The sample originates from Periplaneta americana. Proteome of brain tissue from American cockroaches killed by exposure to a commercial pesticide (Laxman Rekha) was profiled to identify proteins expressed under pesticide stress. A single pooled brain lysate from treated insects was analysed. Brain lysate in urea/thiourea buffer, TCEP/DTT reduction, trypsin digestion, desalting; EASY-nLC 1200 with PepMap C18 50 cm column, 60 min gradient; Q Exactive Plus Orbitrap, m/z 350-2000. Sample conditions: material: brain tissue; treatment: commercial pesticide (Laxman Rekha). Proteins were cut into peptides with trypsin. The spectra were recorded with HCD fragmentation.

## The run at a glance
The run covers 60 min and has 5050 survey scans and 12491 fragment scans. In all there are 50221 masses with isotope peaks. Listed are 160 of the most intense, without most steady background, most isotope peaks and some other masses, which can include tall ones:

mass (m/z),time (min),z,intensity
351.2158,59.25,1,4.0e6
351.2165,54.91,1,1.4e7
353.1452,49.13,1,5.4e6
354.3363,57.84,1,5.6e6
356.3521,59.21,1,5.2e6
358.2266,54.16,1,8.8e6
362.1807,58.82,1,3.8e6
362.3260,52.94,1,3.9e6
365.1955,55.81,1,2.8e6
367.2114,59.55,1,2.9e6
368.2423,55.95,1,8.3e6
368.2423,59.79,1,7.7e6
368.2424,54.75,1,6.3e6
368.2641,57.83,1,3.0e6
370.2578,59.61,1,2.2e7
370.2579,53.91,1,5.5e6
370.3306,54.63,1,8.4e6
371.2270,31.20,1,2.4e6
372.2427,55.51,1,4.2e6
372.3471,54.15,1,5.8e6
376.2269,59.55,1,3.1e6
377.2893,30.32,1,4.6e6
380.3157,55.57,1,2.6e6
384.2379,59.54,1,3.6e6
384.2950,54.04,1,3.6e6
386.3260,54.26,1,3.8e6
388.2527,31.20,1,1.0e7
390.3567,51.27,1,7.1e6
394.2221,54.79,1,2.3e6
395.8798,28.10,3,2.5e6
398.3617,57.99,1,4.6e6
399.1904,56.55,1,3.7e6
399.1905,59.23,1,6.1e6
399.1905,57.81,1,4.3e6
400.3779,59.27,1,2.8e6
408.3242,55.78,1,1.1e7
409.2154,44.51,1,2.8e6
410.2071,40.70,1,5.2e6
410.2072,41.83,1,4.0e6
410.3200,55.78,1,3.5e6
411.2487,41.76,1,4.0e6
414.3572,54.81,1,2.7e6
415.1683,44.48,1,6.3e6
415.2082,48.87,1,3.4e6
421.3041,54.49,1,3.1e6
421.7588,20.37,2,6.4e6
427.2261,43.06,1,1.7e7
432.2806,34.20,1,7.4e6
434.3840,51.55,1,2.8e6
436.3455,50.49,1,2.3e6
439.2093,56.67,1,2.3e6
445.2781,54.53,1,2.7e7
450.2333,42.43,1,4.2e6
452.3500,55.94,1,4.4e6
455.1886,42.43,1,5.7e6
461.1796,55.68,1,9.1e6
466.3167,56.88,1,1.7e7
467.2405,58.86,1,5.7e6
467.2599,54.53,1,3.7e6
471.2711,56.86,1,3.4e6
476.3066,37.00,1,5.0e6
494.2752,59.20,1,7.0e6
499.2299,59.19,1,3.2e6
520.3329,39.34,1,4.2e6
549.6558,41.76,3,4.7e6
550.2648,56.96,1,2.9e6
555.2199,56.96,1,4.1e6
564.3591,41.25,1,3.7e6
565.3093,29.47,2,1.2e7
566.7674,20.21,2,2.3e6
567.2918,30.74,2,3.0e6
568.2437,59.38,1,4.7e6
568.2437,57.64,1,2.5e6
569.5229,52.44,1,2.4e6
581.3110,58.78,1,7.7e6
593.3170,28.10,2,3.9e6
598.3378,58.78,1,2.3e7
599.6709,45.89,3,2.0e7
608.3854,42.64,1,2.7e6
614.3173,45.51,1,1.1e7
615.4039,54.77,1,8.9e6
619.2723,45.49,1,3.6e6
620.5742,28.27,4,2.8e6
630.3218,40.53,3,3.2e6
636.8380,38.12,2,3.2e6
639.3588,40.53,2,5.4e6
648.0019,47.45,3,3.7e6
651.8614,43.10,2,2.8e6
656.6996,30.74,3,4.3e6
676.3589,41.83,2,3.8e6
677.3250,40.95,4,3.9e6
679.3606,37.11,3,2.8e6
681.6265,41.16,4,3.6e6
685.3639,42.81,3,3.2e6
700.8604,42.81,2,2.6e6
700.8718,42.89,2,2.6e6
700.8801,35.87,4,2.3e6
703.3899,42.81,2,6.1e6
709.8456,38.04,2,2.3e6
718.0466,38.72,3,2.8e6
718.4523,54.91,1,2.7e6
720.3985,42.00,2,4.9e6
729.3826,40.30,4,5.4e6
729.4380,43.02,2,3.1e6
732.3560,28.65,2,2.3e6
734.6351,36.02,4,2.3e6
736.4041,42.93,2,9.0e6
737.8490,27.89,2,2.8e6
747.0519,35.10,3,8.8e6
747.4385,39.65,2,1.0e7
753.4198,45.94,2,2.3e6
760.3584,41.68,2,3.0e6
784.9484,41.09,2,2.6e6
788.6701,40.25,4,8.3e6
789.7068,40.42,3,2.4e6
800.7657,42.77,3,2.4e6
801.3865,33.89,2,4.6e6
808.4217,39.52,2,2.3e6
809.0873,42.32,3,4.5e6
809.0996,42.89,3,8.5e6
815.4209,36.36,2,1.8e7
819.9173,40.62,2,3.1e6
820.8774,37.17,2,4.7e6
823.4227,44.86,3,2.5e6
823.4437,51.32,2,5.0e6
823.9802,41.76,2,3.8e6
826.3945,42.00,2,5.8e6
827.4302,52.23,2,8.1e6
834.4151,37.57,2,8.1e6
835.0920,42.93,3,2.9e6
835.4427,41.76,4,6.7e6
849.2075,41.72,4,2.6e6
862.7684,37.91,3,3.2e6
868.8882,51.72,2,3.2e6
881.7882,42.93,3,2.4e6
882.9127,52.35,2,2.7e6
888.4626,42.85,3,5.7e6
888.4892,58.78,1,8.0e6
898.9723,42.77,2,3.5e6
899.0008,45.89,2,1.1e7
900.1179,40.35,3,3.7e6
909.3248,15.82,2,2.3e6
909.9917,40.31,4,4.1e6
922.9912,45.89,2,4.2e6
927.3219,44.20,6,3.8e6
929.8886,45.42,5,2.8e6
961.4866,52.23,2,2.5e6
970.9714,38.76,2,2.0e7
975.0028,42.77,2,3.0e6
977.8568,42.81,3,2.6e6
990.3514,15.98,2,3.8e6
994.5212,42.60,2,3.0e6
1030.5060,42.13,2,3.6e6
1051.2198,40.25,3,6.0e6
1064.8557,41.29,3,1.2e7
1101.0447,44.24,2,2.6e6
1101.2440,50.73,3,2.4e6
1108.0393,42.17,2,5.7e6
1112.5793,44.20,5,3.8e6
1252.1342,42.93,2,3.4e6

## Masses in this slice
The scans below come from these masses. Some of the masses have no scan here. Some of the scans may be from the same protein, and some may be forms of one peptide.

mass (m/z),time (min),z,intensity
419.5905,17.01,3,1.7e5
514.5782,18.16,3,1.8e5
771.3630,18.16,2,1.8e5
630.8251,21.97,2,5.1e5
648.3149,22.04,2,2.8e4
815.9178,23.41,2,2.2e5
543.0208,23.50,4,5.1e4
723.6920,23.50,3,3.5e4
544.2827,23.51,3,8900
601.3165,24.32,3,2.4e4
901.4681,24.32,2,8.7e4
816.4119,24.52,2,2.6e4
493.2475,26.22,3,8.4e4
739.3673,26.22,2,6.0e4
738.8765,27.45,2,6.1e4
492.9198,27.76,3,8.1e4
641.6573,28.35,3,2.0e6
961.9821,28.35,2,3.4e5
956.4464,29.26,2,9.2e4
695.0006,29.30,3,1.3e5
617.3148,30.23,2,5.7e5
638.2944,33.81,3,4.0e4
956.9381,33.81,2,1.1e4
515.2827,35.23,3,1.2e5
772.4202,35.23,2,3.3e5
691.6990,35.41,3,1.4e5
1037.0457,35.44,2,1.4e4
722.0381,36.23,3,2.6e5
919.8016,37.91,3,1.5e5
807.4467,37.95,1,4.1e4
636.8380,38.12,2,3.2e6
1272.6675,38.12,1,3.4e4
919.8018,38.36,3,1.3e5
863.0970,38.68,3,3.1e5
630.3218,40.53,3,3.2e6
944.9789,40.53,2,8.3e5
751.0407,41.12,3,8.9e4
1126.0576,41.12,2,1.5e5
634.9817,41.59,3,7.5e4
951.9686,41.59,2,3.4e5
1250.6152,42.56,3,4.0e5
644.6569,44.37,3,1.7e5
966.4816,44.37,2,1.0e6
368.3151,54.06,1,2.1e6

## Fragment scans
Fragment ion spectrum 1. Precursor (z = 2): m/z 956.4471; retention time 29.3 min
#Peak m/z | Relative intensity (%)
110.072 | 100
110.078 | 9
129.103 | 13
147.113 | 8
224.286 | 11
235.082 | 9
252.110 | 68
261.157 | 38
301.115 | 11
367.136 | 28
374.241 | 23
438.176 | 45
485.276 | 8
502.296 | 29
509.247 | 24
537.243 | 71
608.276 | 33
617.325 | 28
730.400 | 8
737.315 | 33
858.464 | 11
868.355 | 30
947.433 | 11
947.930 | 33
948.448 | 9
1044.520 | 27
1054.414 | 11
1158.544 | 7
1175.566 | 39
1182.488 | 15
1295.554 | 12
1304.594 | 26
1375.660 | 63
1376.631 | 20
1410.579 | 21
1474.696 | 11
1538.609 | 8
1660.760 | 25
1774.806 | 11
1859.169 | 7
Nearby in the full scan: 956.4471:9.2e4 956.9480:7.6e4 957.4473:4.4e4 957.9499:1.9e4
Assigned peaks: 147.113 [y1] | 261.157 [y2] | 374.241 [y3] | 502.296 [y4] | 617.325 [y5] | 730.400 [y6] | 858.464 [y7] | 1044.520 [y9] | 1175.566 [y10] | 1304.594 [y11] | 1375.660 [y12] | 1474.696 [y13] | 1660.760 [y15] | 1774.806 [y16] | 252.110 [b2] | 367.136 [b3] | 438.176 [b4] | 537.243 [b5] | 608.276 [b6] | 737.315 [b7] | 868.355 [b8] | 1054.414 [b10] | 1182.488 [b11] | 1295.554 [b12] | 1410.579 [b13] | 129.103 [y1-H2O] | 485.276 [y4-NH3] | 1158.544 [y10-NH3] | 235.082 [b2-NH3] | 509.247 [a5] | 947.433 [precursor-H2O++] | 947.930 [precursor-NH3++] | 301.115 [int(NDA)] | 110.072 [immonium H]
Top hit: HNDAVAEMGEQIDQLNK (very high)

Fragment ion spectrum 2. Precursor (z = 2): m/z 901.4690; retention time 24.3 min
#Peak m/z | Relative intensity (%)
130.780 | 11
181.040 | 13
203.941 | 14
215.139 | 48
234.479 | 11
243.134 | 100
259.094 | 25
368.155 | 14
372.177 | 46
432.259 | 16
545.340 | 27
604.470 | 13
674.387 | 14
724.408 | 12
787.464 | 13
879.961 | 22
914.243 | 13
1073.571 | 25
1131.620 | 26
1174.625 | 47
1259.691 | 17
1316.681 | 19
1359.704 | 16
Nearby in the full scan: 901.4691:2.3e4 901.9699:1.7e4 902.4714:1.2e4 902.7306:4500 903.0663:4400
Assigned peaks: 432.259 [y3] | 545.340 [y4] | 674.387 [y5] | 787.464 [y6] | 1174.625 [y10] | 1359.704 [y13] | 243.134 [b2] | 372.177 [b3] | 215.139 [a2] | 259.094 [int(EE)]
Top hit: LEEAGGATSAQIELNK[+43.0058]K (high)

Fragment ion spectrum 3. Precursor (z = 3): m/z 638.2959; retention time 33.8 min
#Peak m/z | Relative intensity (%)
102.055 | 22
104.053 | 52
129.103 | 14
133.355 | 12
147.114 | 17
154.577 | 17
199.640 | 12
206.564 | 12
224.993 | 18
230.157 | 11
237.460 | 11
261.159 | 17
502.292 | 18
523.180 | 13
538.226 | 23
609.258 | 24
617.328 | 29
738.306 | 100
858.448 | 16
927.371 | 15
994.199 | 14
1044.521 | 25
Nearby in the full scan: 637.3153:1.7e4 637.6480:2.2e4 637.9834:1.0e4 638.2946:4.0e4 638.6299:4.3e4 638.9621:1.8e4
Compared with scan 1, the neutral mass is about 0.99 Da heavier. Recurring here: that scan's y1, y2, y4, y5 and y9. Shifted by that mass: scan 1's b5 to 538.226, b6 to 609.258, b7 to 738.306.
Assigned peaks: 147.114 [y1] | 261.159 [y2] | 502.292 [y4] | 617.328 [y5] | 1044.521 [y9] | 538.226 [b5] | 609.258 [b6] | 738.306 [b7] | 129.103 [y1-H2O] | 102.055 [immonium E] | 104.053 [immonium M]
Top hit: HN[+0.9840]DAVAEMGEQIDQLNK (high)

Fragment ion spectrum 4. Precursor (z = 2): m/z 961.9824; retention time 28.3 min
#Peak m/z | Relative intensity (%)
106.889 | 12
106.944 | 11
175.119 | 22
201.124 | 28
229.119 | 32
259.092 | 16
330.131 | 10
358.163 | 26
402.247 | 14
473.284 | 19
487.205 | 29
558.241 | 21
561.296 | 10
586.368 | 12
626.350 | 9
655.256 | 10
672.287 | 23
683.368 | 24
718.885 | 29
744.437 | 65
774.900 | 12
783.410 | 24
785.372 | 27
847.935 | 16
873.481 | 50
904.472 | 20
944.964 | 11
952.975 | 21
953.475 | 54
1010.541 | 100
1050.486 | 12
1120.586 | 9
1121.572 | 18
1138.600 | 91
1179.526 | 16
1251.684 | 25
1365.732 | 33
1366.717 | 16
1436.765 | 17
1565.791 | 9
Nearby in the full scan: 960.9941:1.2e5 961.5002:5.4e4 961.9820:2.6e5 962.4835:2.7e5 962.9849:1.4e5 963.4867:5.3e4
Assigned peaks: 175.119 [y1] | 402.247 [y3] | 473.284 [y4] | 586.368 [y5] | 744.437 [y7] | 873.481 [y8] | 1010.541 [y9] | 1138.600 [y10] | 1251.684 [y11] | 626.350 [y11++] | 1365.732 [y12] | 683.368 [y12++] | 1436.765 [y13] | 718.885 [y13++] | 783.410 [y14++] | 847.935 [y15++] | 904.472 [y16++] | 229.119 [b2] | 358.163 [b3] | 487.205 [b4] | 558.241 [b5] | 672.287 [b6] | 785.372 [b7] | 1050.486 [b9] | 1179.526 [b10] | 1120.586 [y10-H2O] | 1121.572 [y10-NH3] | 561.296 [y10-NH3++] | 774.900 [y14-NH3++] | 655.256 [b6-NH3] | 201.124 [a2] | 952.975 [precursor-H2O++] | 953.475 [precursor-NH3++] | 259.092 [int(EE)] | 330.131 [int(EEA)]
Top hit: DLEEANIQHEGTLANLR (very high)

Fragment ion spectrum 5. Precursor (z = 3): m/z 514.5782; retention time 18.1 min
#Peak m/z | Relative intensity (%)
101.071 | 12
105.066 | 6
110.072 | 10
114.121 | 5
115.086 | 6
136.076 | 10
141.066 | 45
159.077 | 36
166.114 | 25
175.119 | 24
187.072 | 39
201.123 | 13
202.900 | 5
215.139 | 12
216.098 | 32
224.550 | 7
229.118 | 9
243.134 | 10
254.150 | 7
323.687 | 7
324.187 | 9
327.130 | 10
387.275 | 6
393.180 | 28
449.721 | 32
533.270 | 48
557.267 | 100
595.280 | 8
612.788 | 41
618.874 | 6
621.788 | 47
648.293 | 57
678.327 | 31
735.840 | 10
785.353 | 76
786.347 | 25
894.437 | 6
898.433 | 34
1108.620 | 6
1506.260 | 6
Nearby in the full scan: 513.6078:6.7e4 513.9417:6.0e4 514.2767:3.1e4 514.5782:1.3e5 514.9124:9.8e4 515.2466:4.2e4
Assigned peaks: 175.119 [y1] | 533.270 [y4] | 648.293 [y5] | 785.353 [y6] | 393.180 [y6++] | 898.433 [y7] | 449.721 [y7++] | 557.267 [y9++] | 621.788 [y10++] | 678.327 [y11++] | 735.840 [y12++] | 187.072 [b2] | 894.437 [b8] | 612.788 [y10-H2O++] | 159.077 [a2] | 201.123 [int(DL-CO)] | 215.139 [int(LE-CO)] | 216.098 [int(SQ)] | 229.118 [int(DL)] | 243.134 [int(LE)] | 101.071 [immonium Q] | 110.072 [immonium H]
Top hit: ADLESQLHDTQER (very high)

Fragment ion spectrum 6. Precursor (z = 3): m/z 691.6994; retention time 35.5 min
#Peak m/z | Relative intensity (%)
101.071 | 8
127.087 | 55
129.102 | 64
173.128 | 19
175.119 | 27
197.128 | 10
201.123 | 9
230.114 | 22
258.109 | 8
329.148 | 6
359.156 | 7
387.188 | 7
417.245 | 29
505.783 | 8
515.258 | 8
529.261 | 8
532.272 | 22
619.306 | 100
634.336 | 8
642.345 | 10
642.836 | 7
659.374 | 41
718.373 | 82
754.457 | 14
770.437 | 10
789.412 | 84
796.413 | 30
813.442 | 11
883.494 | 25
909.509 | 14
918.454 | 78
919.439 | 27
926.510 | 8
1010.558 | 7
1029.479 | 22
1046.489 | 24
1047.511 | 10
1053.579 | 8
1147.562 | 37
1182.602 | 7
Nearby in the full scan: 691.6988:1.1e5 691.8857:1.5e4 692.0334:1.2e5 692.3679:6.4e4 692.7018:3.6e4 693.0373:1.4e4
Assigned peaks: 175.119 [y1] | 417.245 [y3] | 532.272 [y4] | 619.306 [y5] | 718.373 [y6] | 789.412 [y7] | 918.454 [y8] | 1147.562 [y10] | 529.261 [b5] | 642.345 [b6] | 813.442 [b7] | 642.836 [b11++] | 1029.479 [y9-NH3] | 796.413 [b7-NH3] | 909.509 [b8-NH3] | 1010.558 [b9-NH3] | 505.783 [b9-NH3++] | 634.336 [b11-NH3++] | 230.114 [int(TQ)] | 258.109 [int(QE)] | 329.148 [int(QEA)] | 359.156 [int(TQE)] | 387.188 [int(EAVS)] | 101.071 [immonium Q]
Top hit: KVEGDLK[+43.0058]LTQEAVSDLER (high)

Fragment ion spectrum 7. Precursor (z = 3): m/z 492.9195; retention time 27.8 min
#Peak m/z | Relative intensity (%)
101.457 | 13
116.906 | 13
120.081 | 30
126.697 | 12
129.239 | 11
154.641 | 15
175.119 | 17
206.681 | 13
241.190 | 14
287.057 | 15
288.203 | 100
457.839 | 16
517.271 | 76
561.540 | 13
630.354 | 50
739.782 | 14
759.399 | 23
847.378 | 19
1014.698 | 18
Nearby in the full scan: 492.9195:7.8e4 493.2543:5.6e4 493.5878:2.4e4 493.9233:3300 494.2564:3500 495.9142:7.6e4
Assigned peaks: 175.119 [y1] | 288.203 [y2] | 517.271 [y4] | 630.354 [y5] | 759.399 [y6] | 120.081 [immonium F]
Top hit: DKAQFGAELNDLR (high)

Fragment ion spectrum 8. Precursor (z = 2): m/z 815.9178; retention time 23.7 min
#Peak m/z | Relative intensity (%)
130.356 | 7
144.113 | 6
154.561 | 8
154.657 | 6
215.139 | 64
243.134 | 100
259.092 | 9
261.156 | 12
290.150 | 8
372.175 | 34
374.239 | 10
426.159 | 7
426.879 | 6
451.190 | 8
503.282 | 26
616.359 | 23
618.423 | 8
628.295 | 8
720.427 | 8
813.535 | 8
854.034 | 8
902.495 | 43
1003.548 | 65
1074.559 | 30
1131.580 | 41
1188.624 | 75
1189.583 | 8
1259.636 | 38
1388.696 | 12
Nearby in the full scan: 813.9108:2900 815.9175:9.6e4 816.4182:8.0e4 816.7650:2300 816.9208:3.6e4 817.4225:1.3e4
Compared with scan 2, the neutral mass is about 171.10 Da lighter. Recurring here: scan 2's b2 and b3. Moved by the same mass: that scan's y3 to 261.156 (y2 here), y4 to 374.239 (y3 here), y5 to 503.282 (y4 here), y6 to 616.359 (y5 here), y13 to 1188.624 (y12 here).
Assigned peaks: 261.156 [y2] | 374.239 [y3] | 503.282 [y4] | 616.359 [y5] | 902.495 [y8] | 1003.548 [y9] | 1074.559 [y10] | 1131.580 [y11] | 1188.624 [y12] | 1259.636 [y13] | 1388.696 [y14] | 243.134 [b2] | 372.175 [b3] | 628.295 [b7] | 215.139 [a2] | 259.092 [int(EE)]
Top hit: LEEAGGATSAQIELNK (very high)

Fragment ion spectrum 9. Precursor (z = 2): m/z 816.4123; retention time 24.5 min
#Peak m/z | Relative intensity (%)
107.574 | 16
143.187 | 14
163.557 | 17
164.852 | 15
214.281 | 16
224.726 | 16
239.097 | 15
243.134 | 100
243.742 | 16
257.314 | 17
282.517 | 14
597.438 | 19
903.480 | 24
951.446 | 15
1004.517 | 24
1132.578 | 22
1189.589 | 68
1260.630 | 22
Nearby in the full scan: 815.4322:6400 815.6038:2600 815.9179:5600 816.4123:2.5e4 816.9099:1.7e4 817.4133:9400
Against scan 8, this peptide measures about 0.99 Da heavier. The peaks in common include scan 8's b2. Moved by the same mass: scan 8's y8 to 903.480, y9 to 1004.517, y11 to 1132.578, y12 to 1189.589, y13 to 1260.630.
Assigned peaks: 903.480 [y8] | 1004.517 [y9] | 1132.578 [y11] | 1189.589 [y12] | 1260.630 [y13] | 243.134 [b2]
Top hit: LEEAGGATSAQIELN[+0.9840]K (moderate); or LEEAGGATSAQ[+0.9840]IELNK (very low)
The site of the modification is ambiguous.

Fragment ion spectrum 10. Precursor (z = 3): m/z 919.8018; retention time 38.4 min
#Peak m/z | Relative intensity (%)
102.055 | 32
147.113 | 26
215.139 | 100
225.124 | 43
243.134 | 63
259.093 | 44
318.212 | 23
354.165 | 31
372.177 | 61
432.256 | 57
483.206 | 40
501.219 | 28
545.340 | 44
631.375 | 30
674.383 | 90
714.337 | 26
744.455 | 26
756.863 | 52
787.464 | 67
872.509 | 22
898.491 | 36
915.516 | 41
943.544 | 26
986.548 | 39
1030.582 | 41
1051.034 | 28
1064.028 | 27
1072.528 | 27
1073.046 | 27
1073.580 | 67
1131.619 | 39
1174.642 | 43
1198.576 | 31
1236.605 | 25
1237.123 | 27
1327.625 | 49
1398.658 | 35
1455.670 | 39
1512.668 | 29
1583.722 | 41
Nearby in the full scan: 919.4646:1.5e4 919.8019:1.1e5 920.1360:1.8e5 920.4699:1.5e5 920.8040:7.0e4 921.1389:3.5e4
Relative to scan 2, the neutral mass is about 955.46 Da heavier. Recurring here: scan 2's y3, y4, y5, y6 and y10. Moved by the same mass: scan 2's b2 to 1198.576 (b10 here), b3 to 1327.625 (b11 here).
Assigned peaks: 147.113 [y1] | 318.212 [y2] | 432.256 [y3] | 545.340 [y4] | 674.383 [y5] | 787.464 [y6] | 915.516 [y7] | 986.548 [y8] | 1073.580 [y9] | 1174.642 [y10] | 243.134 [b2] | 372.177 [b3] | 501.219 [b4] | 1198.576 [b10] | 1327.625 [b11] | 1398.658 [b12] | 1455.670 [b13] | 756.863 [b14++] | 898.491 [y7-NH3] | 1064.028 [y20-NH3++] | 225.124 [b2-H2O] | 354.165 [b3-H2O] | 483.206 [b4-H2O] | 102.055 [a1] | 215.139 [a2] | 259.093 [int(EE)]
Top hit: ELEELGERLEEAGGATSAQIELNK[+43.0058]K (high)

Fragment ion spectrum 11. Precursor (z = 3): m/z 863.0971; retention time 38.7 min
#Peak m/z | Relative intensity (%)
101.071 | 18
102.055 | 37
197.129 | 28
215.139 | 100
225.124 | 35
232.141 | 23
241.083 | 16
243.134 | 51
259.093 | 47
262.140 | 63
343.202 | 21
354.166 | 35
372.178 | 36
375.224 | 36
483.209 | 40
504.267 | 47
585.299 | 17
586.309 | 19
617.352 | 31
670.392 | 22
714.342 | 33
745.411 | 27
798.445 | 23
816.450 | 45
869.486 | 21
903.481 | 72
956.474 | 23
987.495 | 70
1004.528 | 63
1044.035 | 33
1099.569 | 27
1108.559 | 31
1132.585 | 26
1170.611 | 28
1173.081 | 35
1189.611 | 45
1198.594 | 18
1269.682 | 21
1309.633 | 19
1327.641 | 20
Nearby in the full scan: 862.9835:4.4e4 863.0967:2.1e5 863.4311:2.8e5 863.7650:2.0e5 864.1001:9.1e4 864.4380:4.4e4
Compared with scan 10, the neutral mass is about 170.11 Da lighter. Recurring here: that scan's b2, b3, b10 and b11. Shifted by that mass: that scan's y3 to 262.140 (y2 here), y4 to 375.224 (y3 here), y5 to 504.267 (y4 here), y6 to 617.352 (y5 here), y7 to 745.411 (y6 here).
Assigned peaks: 262.140 [y2] | 375.224 [y3] | 504.267 [y4] | 617.352 [y5] | 745.411 [y6] | 816.450 [y7] | 903.481 [y8] | 1004.528 [y9] | 1132.585 [y11] | 1189.611 [y12] | 987.495 [y19++] | 1044.035 [y20++] | 1108.559 [y21++] | 1173.081 [y22++] | 243.134 [b2] | 372.178 [b3] | 956.474 [b8] | 1198.594 [b10] | 1327.641 [b11] | 798.445 [y7-H2O] | 586.309 [y12-H2O++] | 225.124 [b2-H2O] | 354.166 [b3-H2O] | 483.209 [b4-H2O] | 1309.633 [b11-H2O] | 102.055 [a1] | 215.139 [a2] | 241.083 [int(EE-H2O)] | 259.093 [int(EE)] | 101.071 [immonium Q]
Top hit: ELEELGERLEEAGGATSAQIELN[+0.9840]K (very high)

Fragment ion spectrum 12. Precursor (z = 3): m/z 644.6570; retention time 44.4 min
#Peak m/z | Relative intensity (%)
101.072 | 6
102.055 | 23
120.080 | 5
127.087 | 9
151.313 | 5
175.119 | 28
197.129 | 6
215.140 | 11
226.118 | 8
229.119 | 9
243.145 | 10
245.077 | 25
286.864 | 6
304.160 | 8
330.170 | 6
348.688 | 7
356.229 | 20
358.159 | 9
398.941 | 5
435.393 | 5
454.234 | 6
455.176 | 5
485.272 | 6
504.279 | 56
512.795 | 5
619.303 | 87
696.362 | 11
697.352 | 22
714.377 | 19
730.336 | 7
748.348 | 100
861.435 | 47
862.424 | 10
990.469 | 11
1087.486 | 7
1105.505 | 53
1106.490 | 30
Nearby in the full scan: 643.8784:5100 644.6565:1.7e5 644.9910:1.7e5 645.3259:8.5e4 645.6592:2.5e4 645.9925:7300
Assigned peaks: 175.119 [y1] | 304.160 [y2] | 504.279 [y4] | 619.303 [y5] | 748.348 [y6] | 861.435 [y7] | 990.469 [y8] | 1105.505 [y9] | 243.145 [b2] | 356.229 [b3] | 485.272 [b4] | 714.377 [b6] | 730.336 [y6-H2O] | 1087.486 [y9-H2O] | 226.118 [b2-NH3] | 696.362 [b6-H2O] | 697.352 [b6-NH3] | 348.688 [b6-H2O++] | 197.129 [int(TL-H2O)] | 215.140 [int(TL)] | 229.119 [int(LD)] | 245.077 [int(DE)] | 358.159 [int(LDE)] | 101.072 [immonium Q] | 102.055 [immonium E]
Top hit: AK[+43.0058]LEQTLDELEDSLER (moderate); or [+43.0058]-AKLEQTLDELEDSLER (very low)
The site of the modification is ambiguous.

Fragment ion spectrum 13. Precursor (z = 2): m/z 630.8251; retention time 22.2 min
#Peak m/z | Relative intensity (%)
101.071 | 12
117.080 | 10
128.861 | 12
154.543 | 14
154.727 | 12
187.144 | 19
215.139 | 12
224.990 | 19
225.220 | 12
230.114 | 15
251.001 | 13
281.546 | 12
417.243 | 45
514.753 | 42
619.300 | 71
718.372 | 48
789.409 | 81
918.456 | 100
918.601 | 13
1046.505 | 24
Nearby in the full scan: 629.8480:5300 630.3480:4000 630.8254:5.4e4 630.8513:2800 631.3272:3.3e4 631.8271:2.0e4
Compared with scan 6, the neutral mass is about 812.44 Da lighter. The peaks in common include scan 6's y3, y5, y6, y7 and y8.
Assigned peaks: 417.243 [y3] | 619.300 [y5] | 718.372 [y6] | 789.409 [y7] | 918.456 [y8] | 1046.505 [y9] | 215.139 [b2] | 514.753 [y9-H2O++] | 187.144 [a2] | 230.114 [int(TQ)] | 101.071 [immonium Q]
Top hit: LTQEAVSDLER (very high)

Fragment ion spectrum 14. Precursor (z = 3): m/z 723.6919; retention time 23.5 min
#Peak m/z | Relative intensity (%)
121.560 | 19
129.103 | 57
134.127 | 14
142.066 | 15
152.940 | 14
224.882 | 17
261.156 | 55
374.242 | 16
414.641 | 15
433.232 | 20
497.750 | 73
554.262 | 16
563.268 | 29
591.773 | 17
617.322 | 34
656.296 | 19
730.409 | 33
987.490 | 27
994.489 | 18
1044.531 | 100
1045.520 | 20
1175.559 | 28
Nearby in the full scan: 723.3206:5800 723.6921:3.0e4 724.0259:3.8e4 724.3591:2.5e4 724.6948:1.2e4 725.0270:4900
Against scan 3, this peptide measures about 256.19 Da heavier. Shared peaks include scan 3's y2, y5 and y9. Shifted by that mass: scan 3's b7 to 994.489 (b9 here).
Assigned peaks: 261.156 [y2] | 374.242 [y3] | 617.322 [y5] | 730.409 [y6] | 1044.531 [y9] | 1175.559 [y10] | 129.103 [b2++] | 433.232 [b8++] | 994.489 [b9] | 497.750 [b9++] | 563.268 [b10++] | 591.773 [b11++] | 656.296 [b12++] | 554.262 [b10-H2O++]
Top hit: KKHN[+0.9840]DAVAEMGEQIDQLNK (high)

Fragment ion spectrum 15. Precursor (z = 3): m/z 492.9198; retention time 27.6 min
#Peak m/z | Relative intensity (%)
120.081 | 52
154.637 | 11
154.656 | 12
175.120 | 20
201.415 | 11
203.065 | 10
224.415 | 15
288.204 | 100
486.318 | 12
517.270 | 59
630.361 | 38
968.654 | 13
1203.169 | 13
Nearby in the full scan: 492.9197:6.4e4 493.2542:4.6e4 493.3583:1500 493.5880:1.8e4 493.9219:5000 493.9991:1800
Same precursor as scan 7 and at about the same time. Recurring here: scan 7's y1, y2, y4 and y5.
Assigned peaks: 175.120 [y1] | 288.204 [y2] | 517.270 [y4] | 630.361 [y5] | 120.081 [immonium F]
Top hit: DKAQFGAELNDLR (high)

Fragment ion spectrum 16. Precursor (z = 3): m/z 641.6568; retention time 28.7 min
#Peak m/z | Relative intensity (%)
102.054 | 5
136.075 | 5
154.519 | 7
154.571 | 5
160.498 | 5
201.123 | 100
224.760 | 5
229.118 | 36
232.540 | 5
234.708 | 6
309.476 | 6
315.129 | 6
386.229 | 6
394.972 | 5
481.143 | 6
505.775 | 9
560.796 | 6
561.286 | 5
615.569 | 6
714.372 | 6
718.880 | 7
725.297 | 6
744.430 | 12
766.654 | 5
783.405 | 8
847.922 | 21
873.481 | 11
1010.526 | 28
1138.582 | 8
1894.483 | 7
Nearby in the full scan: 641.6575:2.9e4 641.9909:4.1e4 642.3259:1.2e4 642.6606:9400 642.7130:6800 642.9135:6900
Same neutral mass as scan 4, in a different charge state and at about the same time. The peaks in common include scan 4's b2, y7, y8, y9, y10, y13++, y14++ and y15++.
Assigned peaks: 744.430 [y7] | 873.481 [y8] | 1010.526 [y9] | 505.775 [y9++] | 1138.582 [y10] | 718.880 [y13++] | 783.405 [y14++] | 847.922 [y15++] | 229.118 [b2] | 560.796 [y10-H2O++] | 561.286 [y10-NH3++] | 201.123 [a2] | 315.129 [int(EAN)] | 102.054 [immonium E]
Top hit: DLEEANIQHEGTLANLR (high)

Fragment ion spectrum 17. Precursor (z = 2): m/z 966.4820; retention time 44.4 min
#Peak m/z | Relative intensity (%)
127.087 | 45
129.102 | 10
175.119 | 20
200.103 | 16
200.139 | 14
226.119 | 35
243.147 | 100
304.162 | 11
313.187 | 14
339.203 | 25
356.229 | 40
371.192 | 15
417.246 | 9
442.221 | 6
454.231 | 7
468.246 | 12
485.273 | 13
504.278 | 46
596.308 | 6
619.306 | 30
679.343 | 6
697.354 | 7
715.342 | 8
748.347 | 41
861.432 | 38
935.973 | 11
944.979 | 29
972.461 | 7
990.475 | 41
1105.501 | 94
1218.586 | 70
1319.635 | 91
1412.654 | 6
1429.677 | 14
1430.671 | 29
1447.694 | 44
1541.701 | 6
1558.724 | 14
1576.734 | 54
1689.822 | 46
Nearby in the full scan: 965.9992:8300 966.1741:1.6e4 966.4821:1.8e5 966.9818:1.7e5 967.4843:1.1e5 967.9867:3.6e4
Assigned peaks: 175.119 [y1] | 304.162 [y2] | 417.246 [y3] | 504.278 [y4] | 619.306 [y5] | 748.347 [y6] | 861.432 [y7] | 990.475 [y8] | 1105.501 [y9] | 1218.586 [y10] | 1319.635 [y11] | 1447.694 [y12] | 1576.734 [y13] | 1689.822 [y14] | 243.147 [b2] | 356.229 [b3] | 485.273 [b4] | 972.461 [y8-H2O] | 1429.677 [y12-H2O] | 1430.671 [y12-NH3] | 715.342 [y12-H2O++] | 1558.724 [y13-H2O] | 226.119 [b2-NH3] | 339.203 [b3-NH3] | 468.246 [b4-NH3] | 596.308 [b5-NH3] | 697.354 [b6-NH3] | 371.192 [int(LEQ)]
Top hit: AK[+43.0058]LEQTLDELEDSLER (moderate); or [+43.0058]-AKLEQTLDELEDSLER (very low)
The site of the modification is ambiguous.

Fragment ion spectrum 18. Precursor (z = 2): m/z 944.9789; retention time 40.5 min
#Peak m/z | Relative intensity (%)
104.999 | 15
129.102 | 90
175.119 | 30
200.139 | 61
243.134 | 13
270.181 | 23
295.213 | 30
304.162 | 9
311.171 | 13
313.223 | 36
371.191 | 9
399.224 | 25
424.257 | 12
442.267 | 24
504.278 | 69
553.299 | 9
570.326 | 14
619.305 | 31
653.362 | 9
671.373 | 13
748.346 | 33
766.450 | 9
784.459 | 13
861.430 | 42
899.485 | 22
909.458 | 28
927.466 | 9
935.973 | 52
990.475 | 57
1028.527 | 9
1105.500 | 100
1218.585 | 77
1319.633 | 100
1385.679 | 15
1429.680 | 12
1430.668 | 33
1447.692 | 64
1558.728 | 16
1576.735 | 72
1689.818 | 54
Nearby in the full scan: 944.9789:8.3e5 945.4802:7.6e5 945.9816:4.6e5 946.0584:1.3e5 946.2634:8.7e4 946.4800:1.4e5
Assigned peaks: 175.119 [y1] | 304.162 [y2] | 504.278 [y4] | 619.305 [y5] | 748.346 [y6] | 861.430 [y7] | 990.475 [y8] | 1105.500 [y9] | 1218.585 [y10] | 1319.633 [y11] | 1447.692 [y12] | 1576.735 [y13] | 1689.818 [y14] | 909.458 [y15++] | 200.139 [b2] | 313.223 [b3] | 442.267 [b4] | 570.326 [b5] | 671.373 [b6] | 784.459 [b7] | 899.485 [b8] | 1028.527 [b9] | 1385.679 [b12] | 1429.680 [y12-H2O] | 1430.668 [y12-NH3] | 1558.728 [y13-H2O] | 295.213 [b3-H2O] | 424.257 [b4-H2O] | 553.299 [b5-NH3] | 653.362 [b6-H2O] | 766.450 [b7-H2O] | 935.973 [precursor-H2O++] | 243.134 [int(LE)] | 371.191 [int(LEQ)]
Top hit: AKLEQTLDELEDSLER (very high)

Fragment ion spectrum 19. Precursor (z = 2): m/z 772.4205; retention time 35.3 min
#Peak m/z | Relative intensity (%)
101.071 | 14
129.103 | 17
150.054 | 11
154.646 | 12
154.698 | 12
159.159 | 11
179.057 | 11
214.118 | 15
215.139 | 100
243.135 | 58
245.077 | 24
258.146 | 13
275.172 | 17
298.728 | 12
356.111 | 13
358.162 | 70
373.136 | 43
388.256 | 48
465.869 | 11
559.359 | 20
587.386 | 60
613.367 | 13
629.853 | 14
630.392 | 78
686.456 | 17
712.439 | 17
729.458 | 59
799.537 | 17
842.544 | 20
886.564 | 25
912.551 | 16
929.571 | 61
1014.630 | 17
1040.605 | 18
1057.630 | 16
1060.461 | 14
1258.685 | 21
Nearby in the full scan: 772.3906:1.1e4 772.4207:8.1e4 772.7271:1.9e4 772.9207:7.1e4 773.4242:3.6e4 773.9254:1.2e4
Assigned peaks: 275.172 [y2] | 388.256 [y3] | 559.359 [y4] | 630.392 [y5] | 729.458 [y6] | 842.544 [y7] | 929.571 [y8] | 1057.630 [y9] | 243.135 [b2] | 358.162 [b3] | 129.103 [y1-H2O] | 258.146 [y2-NH3] | 613.367 [y5-NH3] | 712.439 [y6-NH3] | 912.551 [y8-NH3] | 1040.605 [y9-NH3] | 215.139 [a2] | 245.077 [int(ED)] | 373.136 [int(DEQ)] | 101.071 [immonium Q]
Top hit: LEDEQSLVAK[+43.0058]LQK (high)

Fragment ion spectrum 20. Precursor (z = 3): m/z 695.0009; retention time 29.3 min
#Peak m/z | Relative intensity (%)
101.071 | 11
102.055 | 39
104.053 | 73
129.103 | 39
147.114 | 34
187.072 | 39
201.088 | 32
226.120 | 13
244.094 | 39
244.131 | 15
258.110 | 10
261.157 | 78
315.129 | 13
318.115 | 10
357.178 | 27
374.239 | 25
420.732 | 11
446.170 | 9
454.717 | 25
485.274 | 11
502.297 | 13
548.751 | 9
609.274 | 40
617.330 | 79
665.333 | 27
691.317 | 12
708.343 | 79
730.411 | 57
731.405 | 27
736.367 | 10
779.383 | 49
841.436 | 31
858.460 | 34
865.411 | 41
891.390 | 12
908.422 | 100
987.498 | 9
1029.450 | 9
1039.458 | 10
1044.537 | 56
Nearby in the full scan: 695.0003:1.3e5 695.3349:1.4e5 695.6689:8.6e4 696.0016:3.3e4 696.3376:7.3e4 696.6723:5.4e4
Compared with scan 1, this peptide measures about 171.10 Da heavier. The peaks in common include scan 1's y1, y2, y3, y4, y5, y6, y7 and y9. Shifted by that mass: that scan's b4 to 609.274 (b5 here), b5 to 708.343 (b6 here), b6 to 779.383 (b7 here), b7 to 908.422 (b8 here), b8 to 1039.458 (b9 here).
Assigned peaks: 147.114 [y1] | 261.157 [y2] | 374.239 [y3] | 502.297 [y4] | 617.330 [y5] | 730.411 [y6] | 858.460 [y7] | 987.498 [y8] | 1044.537 [y9] | 609.274 [b5] | 708.343 [b6] | 779.383 [b7] | 908.422 [b8] | 454.717 [b8++] | 1039.458 [b9] | 548.751 [b10++] | 129.103 [y1-H2O] | 244.131 [y2-NH3] | 485.274 [y4-NH3] | 841.436 [y7-NH3] | 420.732 [y7-H2O++] | 691.317 [b6-NH3] | 891.390 [b8-NH3] | 187.072 [int(DA)] | 201.088 [int(AE)] | 244.094 [int(DQ)] | 258.110 [int(EQ)] | 315.129 [int(GEQ)] | 318.115 [int(EMG)] | 357.178 [int(QID)] | 446.170 [int(MGEQ)] | 101.071 [immonium Q] | 102.055 [immonium E] | 104.053 [immonium M]
Top hit: K[+43.0058]HNDAVAEMGEQIDQLNK (moderate); or [+43.0058]-KHNDAVAEMGEQIDQLNK (very low)
The site of the modification is ambiguous.

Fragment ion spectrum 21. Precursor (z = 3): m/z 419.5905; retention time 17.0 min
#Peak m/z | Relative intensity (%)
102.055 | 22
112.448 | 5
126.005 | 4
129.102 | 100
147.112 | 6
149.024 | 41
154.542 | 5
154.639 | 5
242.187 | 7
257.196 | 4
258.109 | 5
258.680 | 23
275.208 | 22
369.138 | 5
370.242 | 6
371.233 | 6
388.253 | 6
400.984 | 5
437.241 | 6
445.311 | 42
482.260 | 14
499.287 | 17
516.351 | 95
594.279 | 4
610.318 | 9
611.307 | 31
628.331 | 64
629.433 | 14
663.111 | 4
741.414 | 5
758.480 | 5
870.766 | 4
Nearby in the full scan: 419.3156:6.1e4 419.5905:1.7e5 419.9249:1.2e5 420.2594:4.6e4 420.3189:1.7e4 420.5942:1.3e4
Assigned peaks: 147.112 [y1] | 275.208 [y2] | 445.311 [y4] | 516.351 [y5] | 258.680 [y5++] | 629.433 [y6] | 758.480 [y7] | 242.187 [b2] | 371.233 [b3] | 499.287 [b4] | 628.331 [b5] | 741.414 [b6] | 129.102 [y1-H2O] | 257.196 [y2-H2O] | 482.260 [b4-NH3] | 610.318 [b5-H2O] | 611.307 [b5-NH3] | 258.109 [int(EQ)] | 370.242 [int(AGLK)] | 102.055 [immonium E]
Top hit: KLEQEIAGLKK (very high)

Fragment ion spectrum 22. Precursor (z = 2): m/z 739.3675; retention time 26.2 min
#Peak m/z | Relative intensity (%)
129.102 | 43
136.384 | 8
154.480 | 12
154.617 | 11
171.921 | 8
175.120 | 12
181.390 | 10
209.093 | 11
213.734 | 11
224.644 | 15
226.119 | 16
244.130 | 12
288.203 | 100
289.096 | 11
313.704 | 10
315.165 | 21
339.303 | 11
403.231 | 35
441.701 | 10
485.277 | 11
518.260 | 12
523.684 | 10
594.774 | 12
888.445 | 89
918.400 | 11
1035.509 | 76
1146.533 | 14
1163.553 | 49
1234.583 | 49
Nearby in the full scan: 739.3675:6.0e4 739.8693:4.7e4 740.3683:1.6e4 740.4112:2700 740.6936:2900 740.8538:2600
Compared with scan 15, this peptide measures about 0.98 Da heavier. Shared peaks include scan 15's y1 and y2. Shifted by that mass: scan 15's y4 to 518.260.
Assigned peaks: 175.120 [y1] | 288.203 [y2] | 403.231 [y3] | 518.260 [y4] | 888.445 [y8] | 1035.509 [y9] | 1163.553 [y10] | 1234.583 [y11] | 244.130 [b2] | 315.165 [b3] | 1146.533 [y10-NH3] | 226.119 [b2-H2O]
Top hit: DKAQFGAELN[+0.9840]DLR (very high)

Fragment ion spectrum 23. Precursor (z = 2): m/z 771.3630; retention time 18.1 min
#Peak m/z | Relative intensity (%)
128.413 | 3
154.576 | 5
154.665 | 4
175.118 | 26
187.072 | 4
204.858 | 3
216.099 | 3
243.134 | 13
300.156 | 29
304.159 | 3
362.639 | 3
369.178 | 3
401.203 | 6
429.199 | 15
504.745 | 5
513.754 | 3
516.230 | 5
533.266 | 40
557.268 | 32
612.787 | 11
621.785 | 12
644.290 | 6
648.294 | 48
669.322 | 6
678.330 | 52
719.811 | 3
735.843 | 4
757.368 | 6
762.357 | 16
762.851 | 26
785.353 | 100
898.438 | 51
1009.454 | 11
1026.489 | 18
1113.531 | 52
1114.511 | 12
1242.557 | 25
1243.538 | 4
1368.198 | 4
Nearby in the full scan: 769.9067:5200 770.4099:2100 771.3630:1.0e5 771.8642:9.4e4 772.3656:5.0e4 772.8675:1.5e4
Same neutral mass as scan 5, at another charge and at about the same time. The peaks in common include scan 5's y4, y5, y6, y7, y9++, y10++, y11++ and y12++.
Assigned peaks: 175.118 [y1] | 304.159 [y2] | 533.266 [y4] | 648.294 [y5] | 785.353 [y6] | 898.438 [y7] | 1026.489 [y8] | 513.754 [y8++] | 1113.531 [y9] | 557.268 [y9++] | 1242.557 [y10] | 621.785 [y10++] | 678.330 [y11++] | 735.843 [y12++] | 187.072 [b2] | 300.156 [b3] | 429.199 [b4] | 516.230 [b5] | 644.290 [b6] | 757.368 [b7] | 1009.454 [b9] | 504.745 [y8-H2O++] | 612.787 [y10-H2O++] | 669.322 [y11-H2O++] | 401.203 [a4] | 762.357 [precursor-H2O++] | 762.851 [precursor-NH3++] | 216.099 [int(SQ)] | 243.134 [int(LE)]
Top hit: ADLESQLHDTQER (very high)

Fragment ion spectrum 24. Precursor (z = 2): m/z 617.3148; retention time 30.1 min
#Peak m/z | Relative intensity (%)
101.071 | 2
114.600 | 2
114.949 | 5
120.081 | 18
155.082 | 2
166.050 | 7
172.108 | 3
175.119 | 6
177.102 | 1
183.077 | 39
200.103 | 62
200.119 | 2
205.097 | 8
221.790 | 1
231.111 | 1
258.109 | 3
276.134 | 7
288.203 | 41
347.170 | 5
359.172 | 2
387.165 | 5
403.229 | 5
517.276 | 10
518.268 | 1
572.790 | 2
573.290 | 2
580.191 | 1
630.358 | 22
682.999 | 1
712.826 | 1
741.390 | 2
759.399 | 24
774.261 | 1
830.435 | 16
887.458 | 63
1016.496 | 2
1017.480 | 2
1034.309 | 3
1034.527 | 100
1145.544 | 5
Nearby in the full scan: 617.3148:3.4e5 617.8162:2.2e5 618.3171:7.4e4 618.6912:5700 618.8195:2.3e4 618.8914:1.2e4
Compared with scan 7, this peptide measures about 243.12 Da lighter. Shared peaks include scan 7's y1, y2, y4, y5 and y6.
Assigned peaks: 175.119 [y1] | 288.203 [y2] | 403.229 [y3] | 517.276 [y4] | 630.358 [y5] | 759.399 [y6] | 830.435 [y7] | 887.458 [y8] | 1034.527 [y9] | 200.103 [b2] | 347.170 [b3] | 741.390 [y6-H2O] | 572.790 [y10-H2O++] | 183.077 [b2-NH3] | 387.165 [b4-NH3] | 172.108 [a2] | 177.102 [int(FG-CO)] | 205.097 [int(FG)] | 258.109 [int(GAE)] | 276.134 [int(QF)] | 101.071 [immonium Q] | 120.081 [immonium F] | 573.290 [y10-H2O++ M+1]
Top hit: AQFGAELNDLR (very high)

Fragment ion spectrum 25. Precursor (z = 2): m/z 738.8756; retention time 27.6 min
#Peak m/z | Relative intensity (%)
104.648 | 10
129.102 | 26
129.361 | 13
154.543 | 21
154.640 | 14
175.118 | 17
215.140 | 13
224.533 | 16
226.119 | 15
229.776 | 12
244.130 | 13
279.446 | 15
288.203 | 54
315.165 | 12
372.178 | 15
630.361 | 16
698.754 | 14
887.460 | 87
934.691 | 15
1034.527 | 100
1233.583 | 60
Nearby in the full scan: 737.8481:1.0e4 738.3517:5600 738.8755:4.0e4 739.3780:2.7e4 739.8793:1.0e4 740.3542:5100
Same neutral mass as scan 7, at another charge and at about the same time. The peaks in common include that scan's y1, y2 and y5.
Assigned peaks: 175.118 [y1] | 288.203 [y2] | 630.361 [y5] | 887.460 [y8] | 1034.527 [y9] | 244.130 [b2] | 315.165 [b3] | 226.119 [b2-H2O]
Top hit: DKAQFGAELNDLR (very high)

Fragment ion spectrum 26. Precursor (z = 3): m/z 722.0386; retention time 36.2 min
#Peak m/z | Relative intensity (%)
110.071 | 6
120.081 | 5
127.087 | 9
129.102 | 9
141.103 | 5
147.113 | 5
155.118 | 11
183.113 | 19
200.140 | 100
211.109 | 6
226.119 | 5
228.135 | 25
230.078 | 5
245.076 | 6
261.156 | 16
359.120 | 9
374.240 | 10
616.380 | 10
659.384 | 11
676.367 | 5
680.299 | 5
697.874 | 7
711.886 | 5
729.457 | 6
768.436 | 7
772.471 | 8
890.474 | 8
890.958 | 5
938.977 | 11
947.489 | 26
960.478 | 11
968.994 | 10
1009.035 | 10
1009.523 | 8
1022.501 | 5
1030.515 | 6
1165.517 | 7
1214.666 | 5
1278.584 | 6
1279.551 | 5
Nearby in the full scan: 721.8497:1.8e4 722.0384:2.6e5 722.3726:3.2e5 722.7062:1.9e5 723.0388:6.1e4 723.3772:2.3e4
Assigned peaks: none made
Top hit: unidentified

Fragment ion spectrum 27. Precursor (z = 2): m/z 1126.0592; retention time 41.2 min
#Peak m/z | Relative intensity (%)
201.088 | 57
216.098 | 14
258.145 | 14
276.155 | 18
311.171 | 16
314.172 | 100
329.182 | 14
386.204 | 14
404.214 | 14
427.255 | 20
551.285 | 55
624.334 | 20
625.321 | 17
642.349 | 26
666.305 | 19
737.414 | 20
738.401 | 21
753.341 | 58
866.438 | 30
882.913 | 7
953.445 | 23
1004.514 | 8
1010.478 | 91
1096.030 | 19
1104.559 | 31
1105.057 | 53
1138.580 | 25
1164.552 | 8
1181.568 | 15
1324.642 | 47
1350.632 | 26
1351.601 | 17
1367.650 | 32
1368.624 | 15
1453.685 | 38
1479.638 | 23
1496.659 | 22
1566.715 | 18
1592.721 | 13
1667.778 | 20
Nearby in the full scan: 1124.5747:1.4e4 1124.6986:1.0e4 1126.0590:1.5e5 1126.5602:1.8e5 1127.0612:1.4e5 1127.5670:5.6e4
Assigned peaks: 276.155 [y2] | 404.214 [y3] | 551.285 [y4] | 666.305 [y5] | 753.341 [y6] | 866.438 [y7] | 953.445 [y8] | 1010.478 [y9] | 1181.568 [y10] | 1367.650 [y12] | 1496.659 [y13] | 201.088 [b2] | 314.172 [b3] | 427.255 [b4] | 642.349 [b6] | 258.145 [y2-H2O] | 386.204 [y3-H2O] | 1164.552 [y10-NH3] | 1350.632 [y12-NH3] | 1479.638 [y13-NH3] | 1592.721 [y14-NH3] | 624.334 [b6-H2O] | 625.321 [b6-NH3] | 737.414 [b7-H2O] | 738.401 [b7-NH3] | 216.098 [int(NT)] | 311.171 [int(LNT-H2O)] | 329.182 [int(LNT)]
Top hit: AELLNTLEGEK[+43.0058]GSLSDFQEK (high)

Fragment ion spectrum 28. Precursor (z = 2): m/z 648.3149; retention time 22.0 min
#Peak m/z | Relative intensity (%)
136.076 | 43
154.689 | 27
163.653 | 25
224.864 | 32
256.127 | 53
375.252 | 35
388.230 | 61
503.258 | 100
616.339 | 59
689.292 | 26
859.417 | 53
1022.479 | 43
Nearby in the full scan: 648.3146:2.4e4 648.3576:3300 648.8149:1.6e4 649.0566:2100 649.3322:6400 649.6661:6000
Assigned peaks: 388.230 [y3] | 503.258 [y4] | 616.339 [y5] | 859.417 [y7] | 1022.479 [y8] | 256.127 [b3-H2O] | 136.076 [immonium Y]
Top hit: SSVYNELN[+0.9840]NVR (high)

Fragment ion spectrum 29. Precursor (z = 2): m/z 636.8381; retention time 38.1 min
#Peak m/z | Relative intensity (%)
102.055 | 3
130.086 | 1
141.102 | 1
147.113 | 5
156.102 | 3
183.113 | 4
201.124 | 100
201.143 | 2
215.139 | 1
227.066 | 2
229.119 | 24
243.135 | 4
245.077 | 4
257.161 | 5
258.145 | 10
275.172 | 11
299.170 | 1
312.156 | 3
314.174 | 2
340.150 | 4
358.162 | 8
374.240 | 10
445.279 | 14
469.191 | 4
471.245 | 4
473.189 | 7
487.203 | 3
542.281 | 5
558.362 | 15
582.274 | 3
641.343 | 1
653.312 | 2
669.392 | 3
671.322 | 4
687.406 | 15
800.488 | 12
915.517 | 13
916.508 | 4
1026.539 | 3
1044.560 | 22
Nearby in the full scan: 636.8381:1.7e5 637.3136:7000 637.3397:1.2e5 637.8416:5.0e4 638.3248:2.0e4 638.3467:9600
Assigned peaks: 147.113 [y1] | 275.172 [y2] | 374.240 [y3] | 445.279 [y4] | 558.362 [y5] | 687.406 [y6] | 800.488 [y7] | 915.517 [y8] | 1044.560 [y9] | 229.119 [b2] | 358.162 [b3] | 473.189 [b4] | 130.086 [y1-NH3] | 257.161 [y2-H2O] | 258.145 [y2-NH3] | 669.392 [y6-H2O] | 340.150 [b3-H2O] | 201.124 [a2] | 215.139 [int(IE-CO)] | 227.066 [int(ED-H2O)] | 243.135 [int(IE)] | 245.077 [int(ED)] | 299.170 [int(AVQ)] | 314.174 [int(ELA)] | 471.245 [int(IEDL)] | 487.203 [int(EDLE)] | 102.055 [immonium E]
Top hit: DIEDLELAVQK (very high)

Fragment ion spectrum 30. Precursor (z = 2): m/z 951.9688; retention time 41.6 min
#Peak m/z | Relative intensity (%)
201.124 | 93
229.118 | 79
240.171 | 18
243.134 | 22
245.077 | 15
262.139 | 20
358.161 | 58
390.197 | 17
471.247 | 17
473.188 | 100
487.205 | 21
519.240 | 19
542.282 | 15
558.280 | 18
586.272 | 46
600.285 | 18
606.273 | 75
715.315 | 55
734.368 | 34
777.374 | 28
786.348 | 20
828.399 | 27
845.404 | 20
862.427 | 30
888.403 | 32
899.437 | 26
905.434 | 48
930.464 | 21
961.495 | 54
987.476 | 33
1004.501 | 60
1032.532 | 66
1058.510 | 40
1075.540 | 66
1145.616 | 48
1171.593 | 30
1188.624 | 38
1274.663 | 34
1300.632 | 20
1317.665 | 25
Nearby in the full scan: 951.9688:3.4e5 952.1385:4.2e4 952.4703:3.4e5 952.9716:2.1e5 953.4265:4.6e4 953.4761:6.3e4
Compared with scan 29, this peptide measures about 630.26 Da heavier. Shared peaks include scan 29's b2, b3 and b4. Moved by the same mass: scan 29's y1 to 777.374 (y6 here), y2 to 905.434 (y7 here), y3 to 1004.501 (y8 here), y4 to 1075.540 (y9 here), y5 to 1188.624 (y10 here).
Assigned peaks: 262.139 [y2] | 390.197 [y3] | 519.240 [y4] | 606.273 [y5] | 777.374 [y6] | 905.434 [y7] | 1004.501 [y8] | 1075.540 [y9] | 1188.624 [y10] | 1317.665 [y11] | 229.118 [b2] | 358.161 [b3] | 473.188 [b4] | 586.272 [b5] | 715.315 [b6] | 828.399 [b7] | 899.437 [b8] | 888.403 [y7-NH3] | 987.476 [y8-NH3] | 1058.510 [y9-NH3] | 1171.593 [y10-NH3] | 1300.632 [y11-NH3] | 201.124 [a2] | 558.280 [a5] | 243.134 [int(IE)] | 245.077 [int(ED)] | 471.247 [int(IEDL)] | 487.205 [int(EDLE)]
Top hit: DIEDLELAVQK[+43.0058]SEQDK (high)

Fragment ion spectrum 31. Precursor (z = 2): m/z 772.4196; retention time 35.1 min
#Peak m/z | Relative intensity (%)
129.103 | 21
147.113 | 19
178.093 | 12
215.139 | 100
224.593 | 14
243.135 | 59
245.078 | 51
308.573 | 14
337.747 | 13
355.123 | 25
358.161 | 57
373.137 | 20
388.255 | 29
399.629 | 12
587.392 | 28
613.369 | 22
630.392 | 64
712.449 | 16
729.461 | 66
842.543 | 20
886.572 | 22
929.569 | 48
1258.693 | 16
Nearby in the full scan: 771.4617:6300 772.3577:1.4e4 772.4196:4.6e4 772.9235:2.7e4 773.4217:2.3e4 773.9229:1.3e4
Same precursor as scan 19 and at about the same time. Shared peaks include scan 19's b2, b3, y3, y5, y6, y7 and y8.
Assigned peaks: 147.113 [y1] | 388.255 [y3] | 630.392 [y5] | 729.461 [y6] | 842.543 [y7] | 929.569 [y8] | 243.135 [b2] | 358.161 [b3] | 129.103 [y1-H2O] | 613.369 [y5-NH3] | 215.139 [a2] | 245.078 [int(ED)] | 355.123 [int(DEQ-H2O)] | 373.137 [int(DEQ)]
Top hit: LEDEQSLVAK[+43.0058]LQK (high)

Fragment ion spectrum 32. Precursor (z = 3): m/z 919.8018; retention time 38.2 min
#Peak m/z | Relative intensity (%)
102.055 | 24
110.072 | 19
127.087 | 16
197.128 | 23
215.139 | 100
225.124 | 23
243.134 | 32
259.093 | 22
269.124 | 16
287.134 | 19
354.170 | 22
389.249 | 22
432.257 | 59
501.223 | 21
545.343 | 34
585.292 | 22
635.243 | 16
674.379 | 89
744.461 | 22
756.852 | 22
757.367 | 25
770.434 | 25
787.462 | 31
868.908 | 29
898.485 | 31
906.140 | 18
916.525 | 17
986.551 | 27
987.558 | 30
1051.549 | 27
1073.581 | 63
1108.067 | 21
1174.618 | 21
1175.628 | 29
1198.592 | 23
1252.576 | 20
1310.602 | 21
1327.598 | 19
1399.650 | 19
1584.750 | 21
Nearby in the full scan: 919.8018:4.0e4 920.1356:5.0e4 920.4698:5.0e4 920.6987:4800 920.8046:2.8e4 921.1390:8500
Assigned peaks: 432.257 [y3] | 545.343 [y4] | 674.379 [y5] | 787.462 [y6] | 986.551 [y8] | 1073.581 [y9] | 243.134 [b2] | 501.223 [b4] | 1198.592 [b10] | 756.852 [b14++] | 770.434 [y6-NH3] | 898.485 [y7-NH3] | 225.124 [b2-H2O] | 354.170 [b3-H2O] | 1051.549 [b9-H2O] | 1310.602 [b11-NH3] | 102.055 [a1] | 215.139 [a2] | 259.093 [int(EE)] | 269.124 [int(SAQ-H2O)] | 287.134 [int(SAQ)] | 987.558 [y8 M+1]
Top hit: ELEELGERLEEAGGATSAQIELNK[+43.0058]K (low)

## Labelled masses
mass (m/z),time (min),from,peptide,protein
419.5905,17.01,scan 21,KLEQEIAGLKK,"Myosin heavy chain, muscle (A0ABQ8SHU0)"
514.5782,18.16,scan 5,ADLESQLHDTQER,"Myosin heavy chain, muscle (A0ABQ8SHU0)"
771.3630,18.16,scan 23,ADLESQLHDTQER,"Myosin heavy chain, muscle (A0ABQ8SHU0)"
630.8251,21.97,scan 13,LTQEAVSDLER,"Myosin heavy chain, muscle (A0ABQ8SHU0)"
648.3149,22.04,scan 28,SSVYNELN[+0.9840]NVR,"Myosin heavy chain, muscle (A0ABQ8SHU0)"
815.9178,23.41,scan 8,LEEAGGATSAQIELNK,"Myosin heavy chain, muscle (A0ABQ8SHU0)"
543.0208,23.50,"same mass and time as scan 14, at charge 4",KKHN[+0.9840]DAVAEMGEQIDQLNK,"Myosin heavy chain, muscle (A0ABQ8SHU0)"
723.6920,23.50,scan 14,KKHN[+0.9840]DAVAEMGEQIDQLNK,"Myosin heavy chain, muscle (A0ABQ8SHU0)"
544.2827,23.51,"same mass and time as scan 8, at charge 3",LEEAGGATSAQIELNK,"Myosin heavy chain, muscle (A0ABQ8SHU0)"
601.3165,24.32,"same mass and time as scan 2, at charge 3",LEEAGGATSAQIELNK[+43.0058]K,"Myosin heavy chain, muscle (A0ABQ8SHU0)"
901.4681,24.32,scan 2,LEEAGGATSAQIELNK[+43.0058]K,"Myosin heavy chain, muscle (A0ABQ8SHU0)"
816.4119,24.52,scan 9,LEEAGGATSAQIELN[+0.9840]K (site uncertain),"Myosin heavy chain, muscle (A0ABQ8SHU0)"
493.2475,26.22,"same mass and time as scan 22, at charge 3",DKAQFGAELN[+0.9840]DLR,"Myosin heavy chain, muscle (A0ABQ8SHU0)"
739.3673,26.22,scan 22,DKAQFGAELN[+0.9840]DLR,"Myosin heavy chain, muscle (A0ABQ8SHU0)"
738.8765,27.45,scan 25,DKAQFGAELNDLR,"Myosin heavy chain, muscle (A0ABQ8SHU0)"
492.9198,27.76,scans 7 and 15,DKAQFGAELNDLR,"Myosin heavy chain, muscle (A0ABQ8SHU0)"
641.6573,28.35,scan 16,DLEEANIQHEGTLANLR,"Myosin heavy chain, muscle (A0ABQ8SHU0)"
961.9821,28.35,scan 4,DLEEANIQHEGTLANLR,"Myosin heavy chain, muscle (A0ABQ8SHU0)"
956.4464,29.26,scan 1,HNDAVAEMGEQIDQLNK,"Myosin heavy chain, muscle (A0ABQ8SHU0)"
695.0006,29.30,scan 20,K[+43.0058]HNDAVAEMGEQIDQLNK (site uncertain),"Myosin heavy chain, muscle (A0ABQ8SHU0)"
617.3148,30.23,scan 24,AQFGAELNDLR,"Myosin heavy chain, muscle (A0ABQ8SHU0)"
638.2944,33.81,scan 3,HN[+0.9840]DAVAEMGEQIDQLNK,"Myosin heavy chain, muscle (A0ABQ8SHU0)"
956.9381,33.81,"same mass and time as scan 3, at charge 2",HN[+0.9840]DAVAEMGEQIDQLNK,"Myosin heavy chain, muscle (A0ABQ8SHU0)"
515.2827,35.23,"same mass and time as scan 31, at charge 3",LEDEQSLVAK[+43.0058]LQK,"Myosin heavy chain, muscle (A0ABQ8SHU0)"
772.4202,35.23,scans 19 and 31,LEDEQSLVAK[+43.0058]LQK,"Myosin heavy chain, muscle (A0ABQ8SHU0)"
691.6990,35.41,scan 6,KVEGDLK[+43.0058]LTQEAVSDLER,"Myosin heavy chain, muscle (A0ABQ8SHU0)"
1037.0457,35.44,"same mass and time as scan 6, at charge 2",KVEGDLK[+43.0058]LTQEAVSDLER,"Myosin heavy chain, muscle (A0ABQ8SHU0)"
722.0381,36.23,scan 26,unassigned,-
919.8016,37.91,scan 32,ELEELGERLEEAGGATSAQIELNK[+43.0058]K (only a guess),"Myosin heavy chain, muscle (A0ABQ8SHU0), if the peptide is right"
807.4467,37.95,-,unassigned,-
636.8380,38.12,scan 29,DIEDLELAVQK,"Myosin heavy chain, muscle (A0ABQ8SHU0)"
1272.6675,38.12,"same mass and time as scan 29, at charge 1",DIEDLELAVQK,"Myosin heavy chain, muscle (A0ABQ8SHU0)"
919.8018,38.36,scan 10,ELEELGERLEEAGGATSAQIELNK[+43.0058]K,"Myosin heavy chain, muscle (A0ABQ8SHU0)"
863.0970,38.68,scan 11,ELEELGERLEEAGGATSAQIELN[+0.9840]K,"Myosin heavy chain, muscle (A0ABQ8SHU0)"
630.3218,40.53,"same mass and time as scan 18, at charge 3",AKLEQTLDELEDSLER,"Myosin heavy chain, muscle (A0ABQ8SHU0)"
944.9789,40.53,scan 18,AKLEQTLDELEDSLER,"Myosin heavy chain, muscle (A0ABQ8SHU0)"
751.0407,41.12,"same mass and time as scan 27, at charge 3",AELLNTLEGEK[+43.0058]GSLSDFQEK,"Myosin heavy chain, muscle (A0ABQ8SHU0)"
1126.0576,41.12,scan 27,AELLNTLEGEK[+43.0058]GSLSDFQEK,"Myosin heavy chain, muscle (A0ABQ8SHU0)"
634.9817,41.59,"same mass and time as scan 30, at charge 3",DIEDLELAVQK[+43.0058]SEQDK,"Myosin heavy chain, muscle (A0ABQ8SHU0)"
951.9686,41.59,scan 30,DIEDLELAVQK[+43.0058]SEQDK,"Myosin heavy chain, muscle (A0ABQ8SHU0)"
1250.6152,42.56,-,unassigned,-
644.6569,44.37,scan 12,AK[+43.0058]LEQTLDELEDSLER (site uncertain),"Myosin heavy chain, muscle (A0ABQ8SHU0)"
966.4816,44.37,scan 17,AK[+43.0058]LEQTLDELEDSLER (site uncertain),"Myosin heavy chain, muscle (A0ABQ8SHU0)"
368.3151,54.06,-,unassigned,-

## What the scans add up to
- Scans 1, 2, 3, 4, 5, 6, 7, 8, 9, 10, 11, 12, 13, 14, 15, 16, 17, 18, 19, 20, 21, 22, 23, 24, 25, 27, 28, 29, 30 and 31: 20 peptides of Myosin heavy chain, muscle (ANN_16030, A0ABQ8SHU0). These scans cover residues 1458-1477, 1486-1498, 1515-1541, 1598-1613, 1627-1644, 1667-1679, 1715-1739, 1750-1785, 1795-1805 and 1904-1916 of its 2648 residues. Scan 32 may belong here too.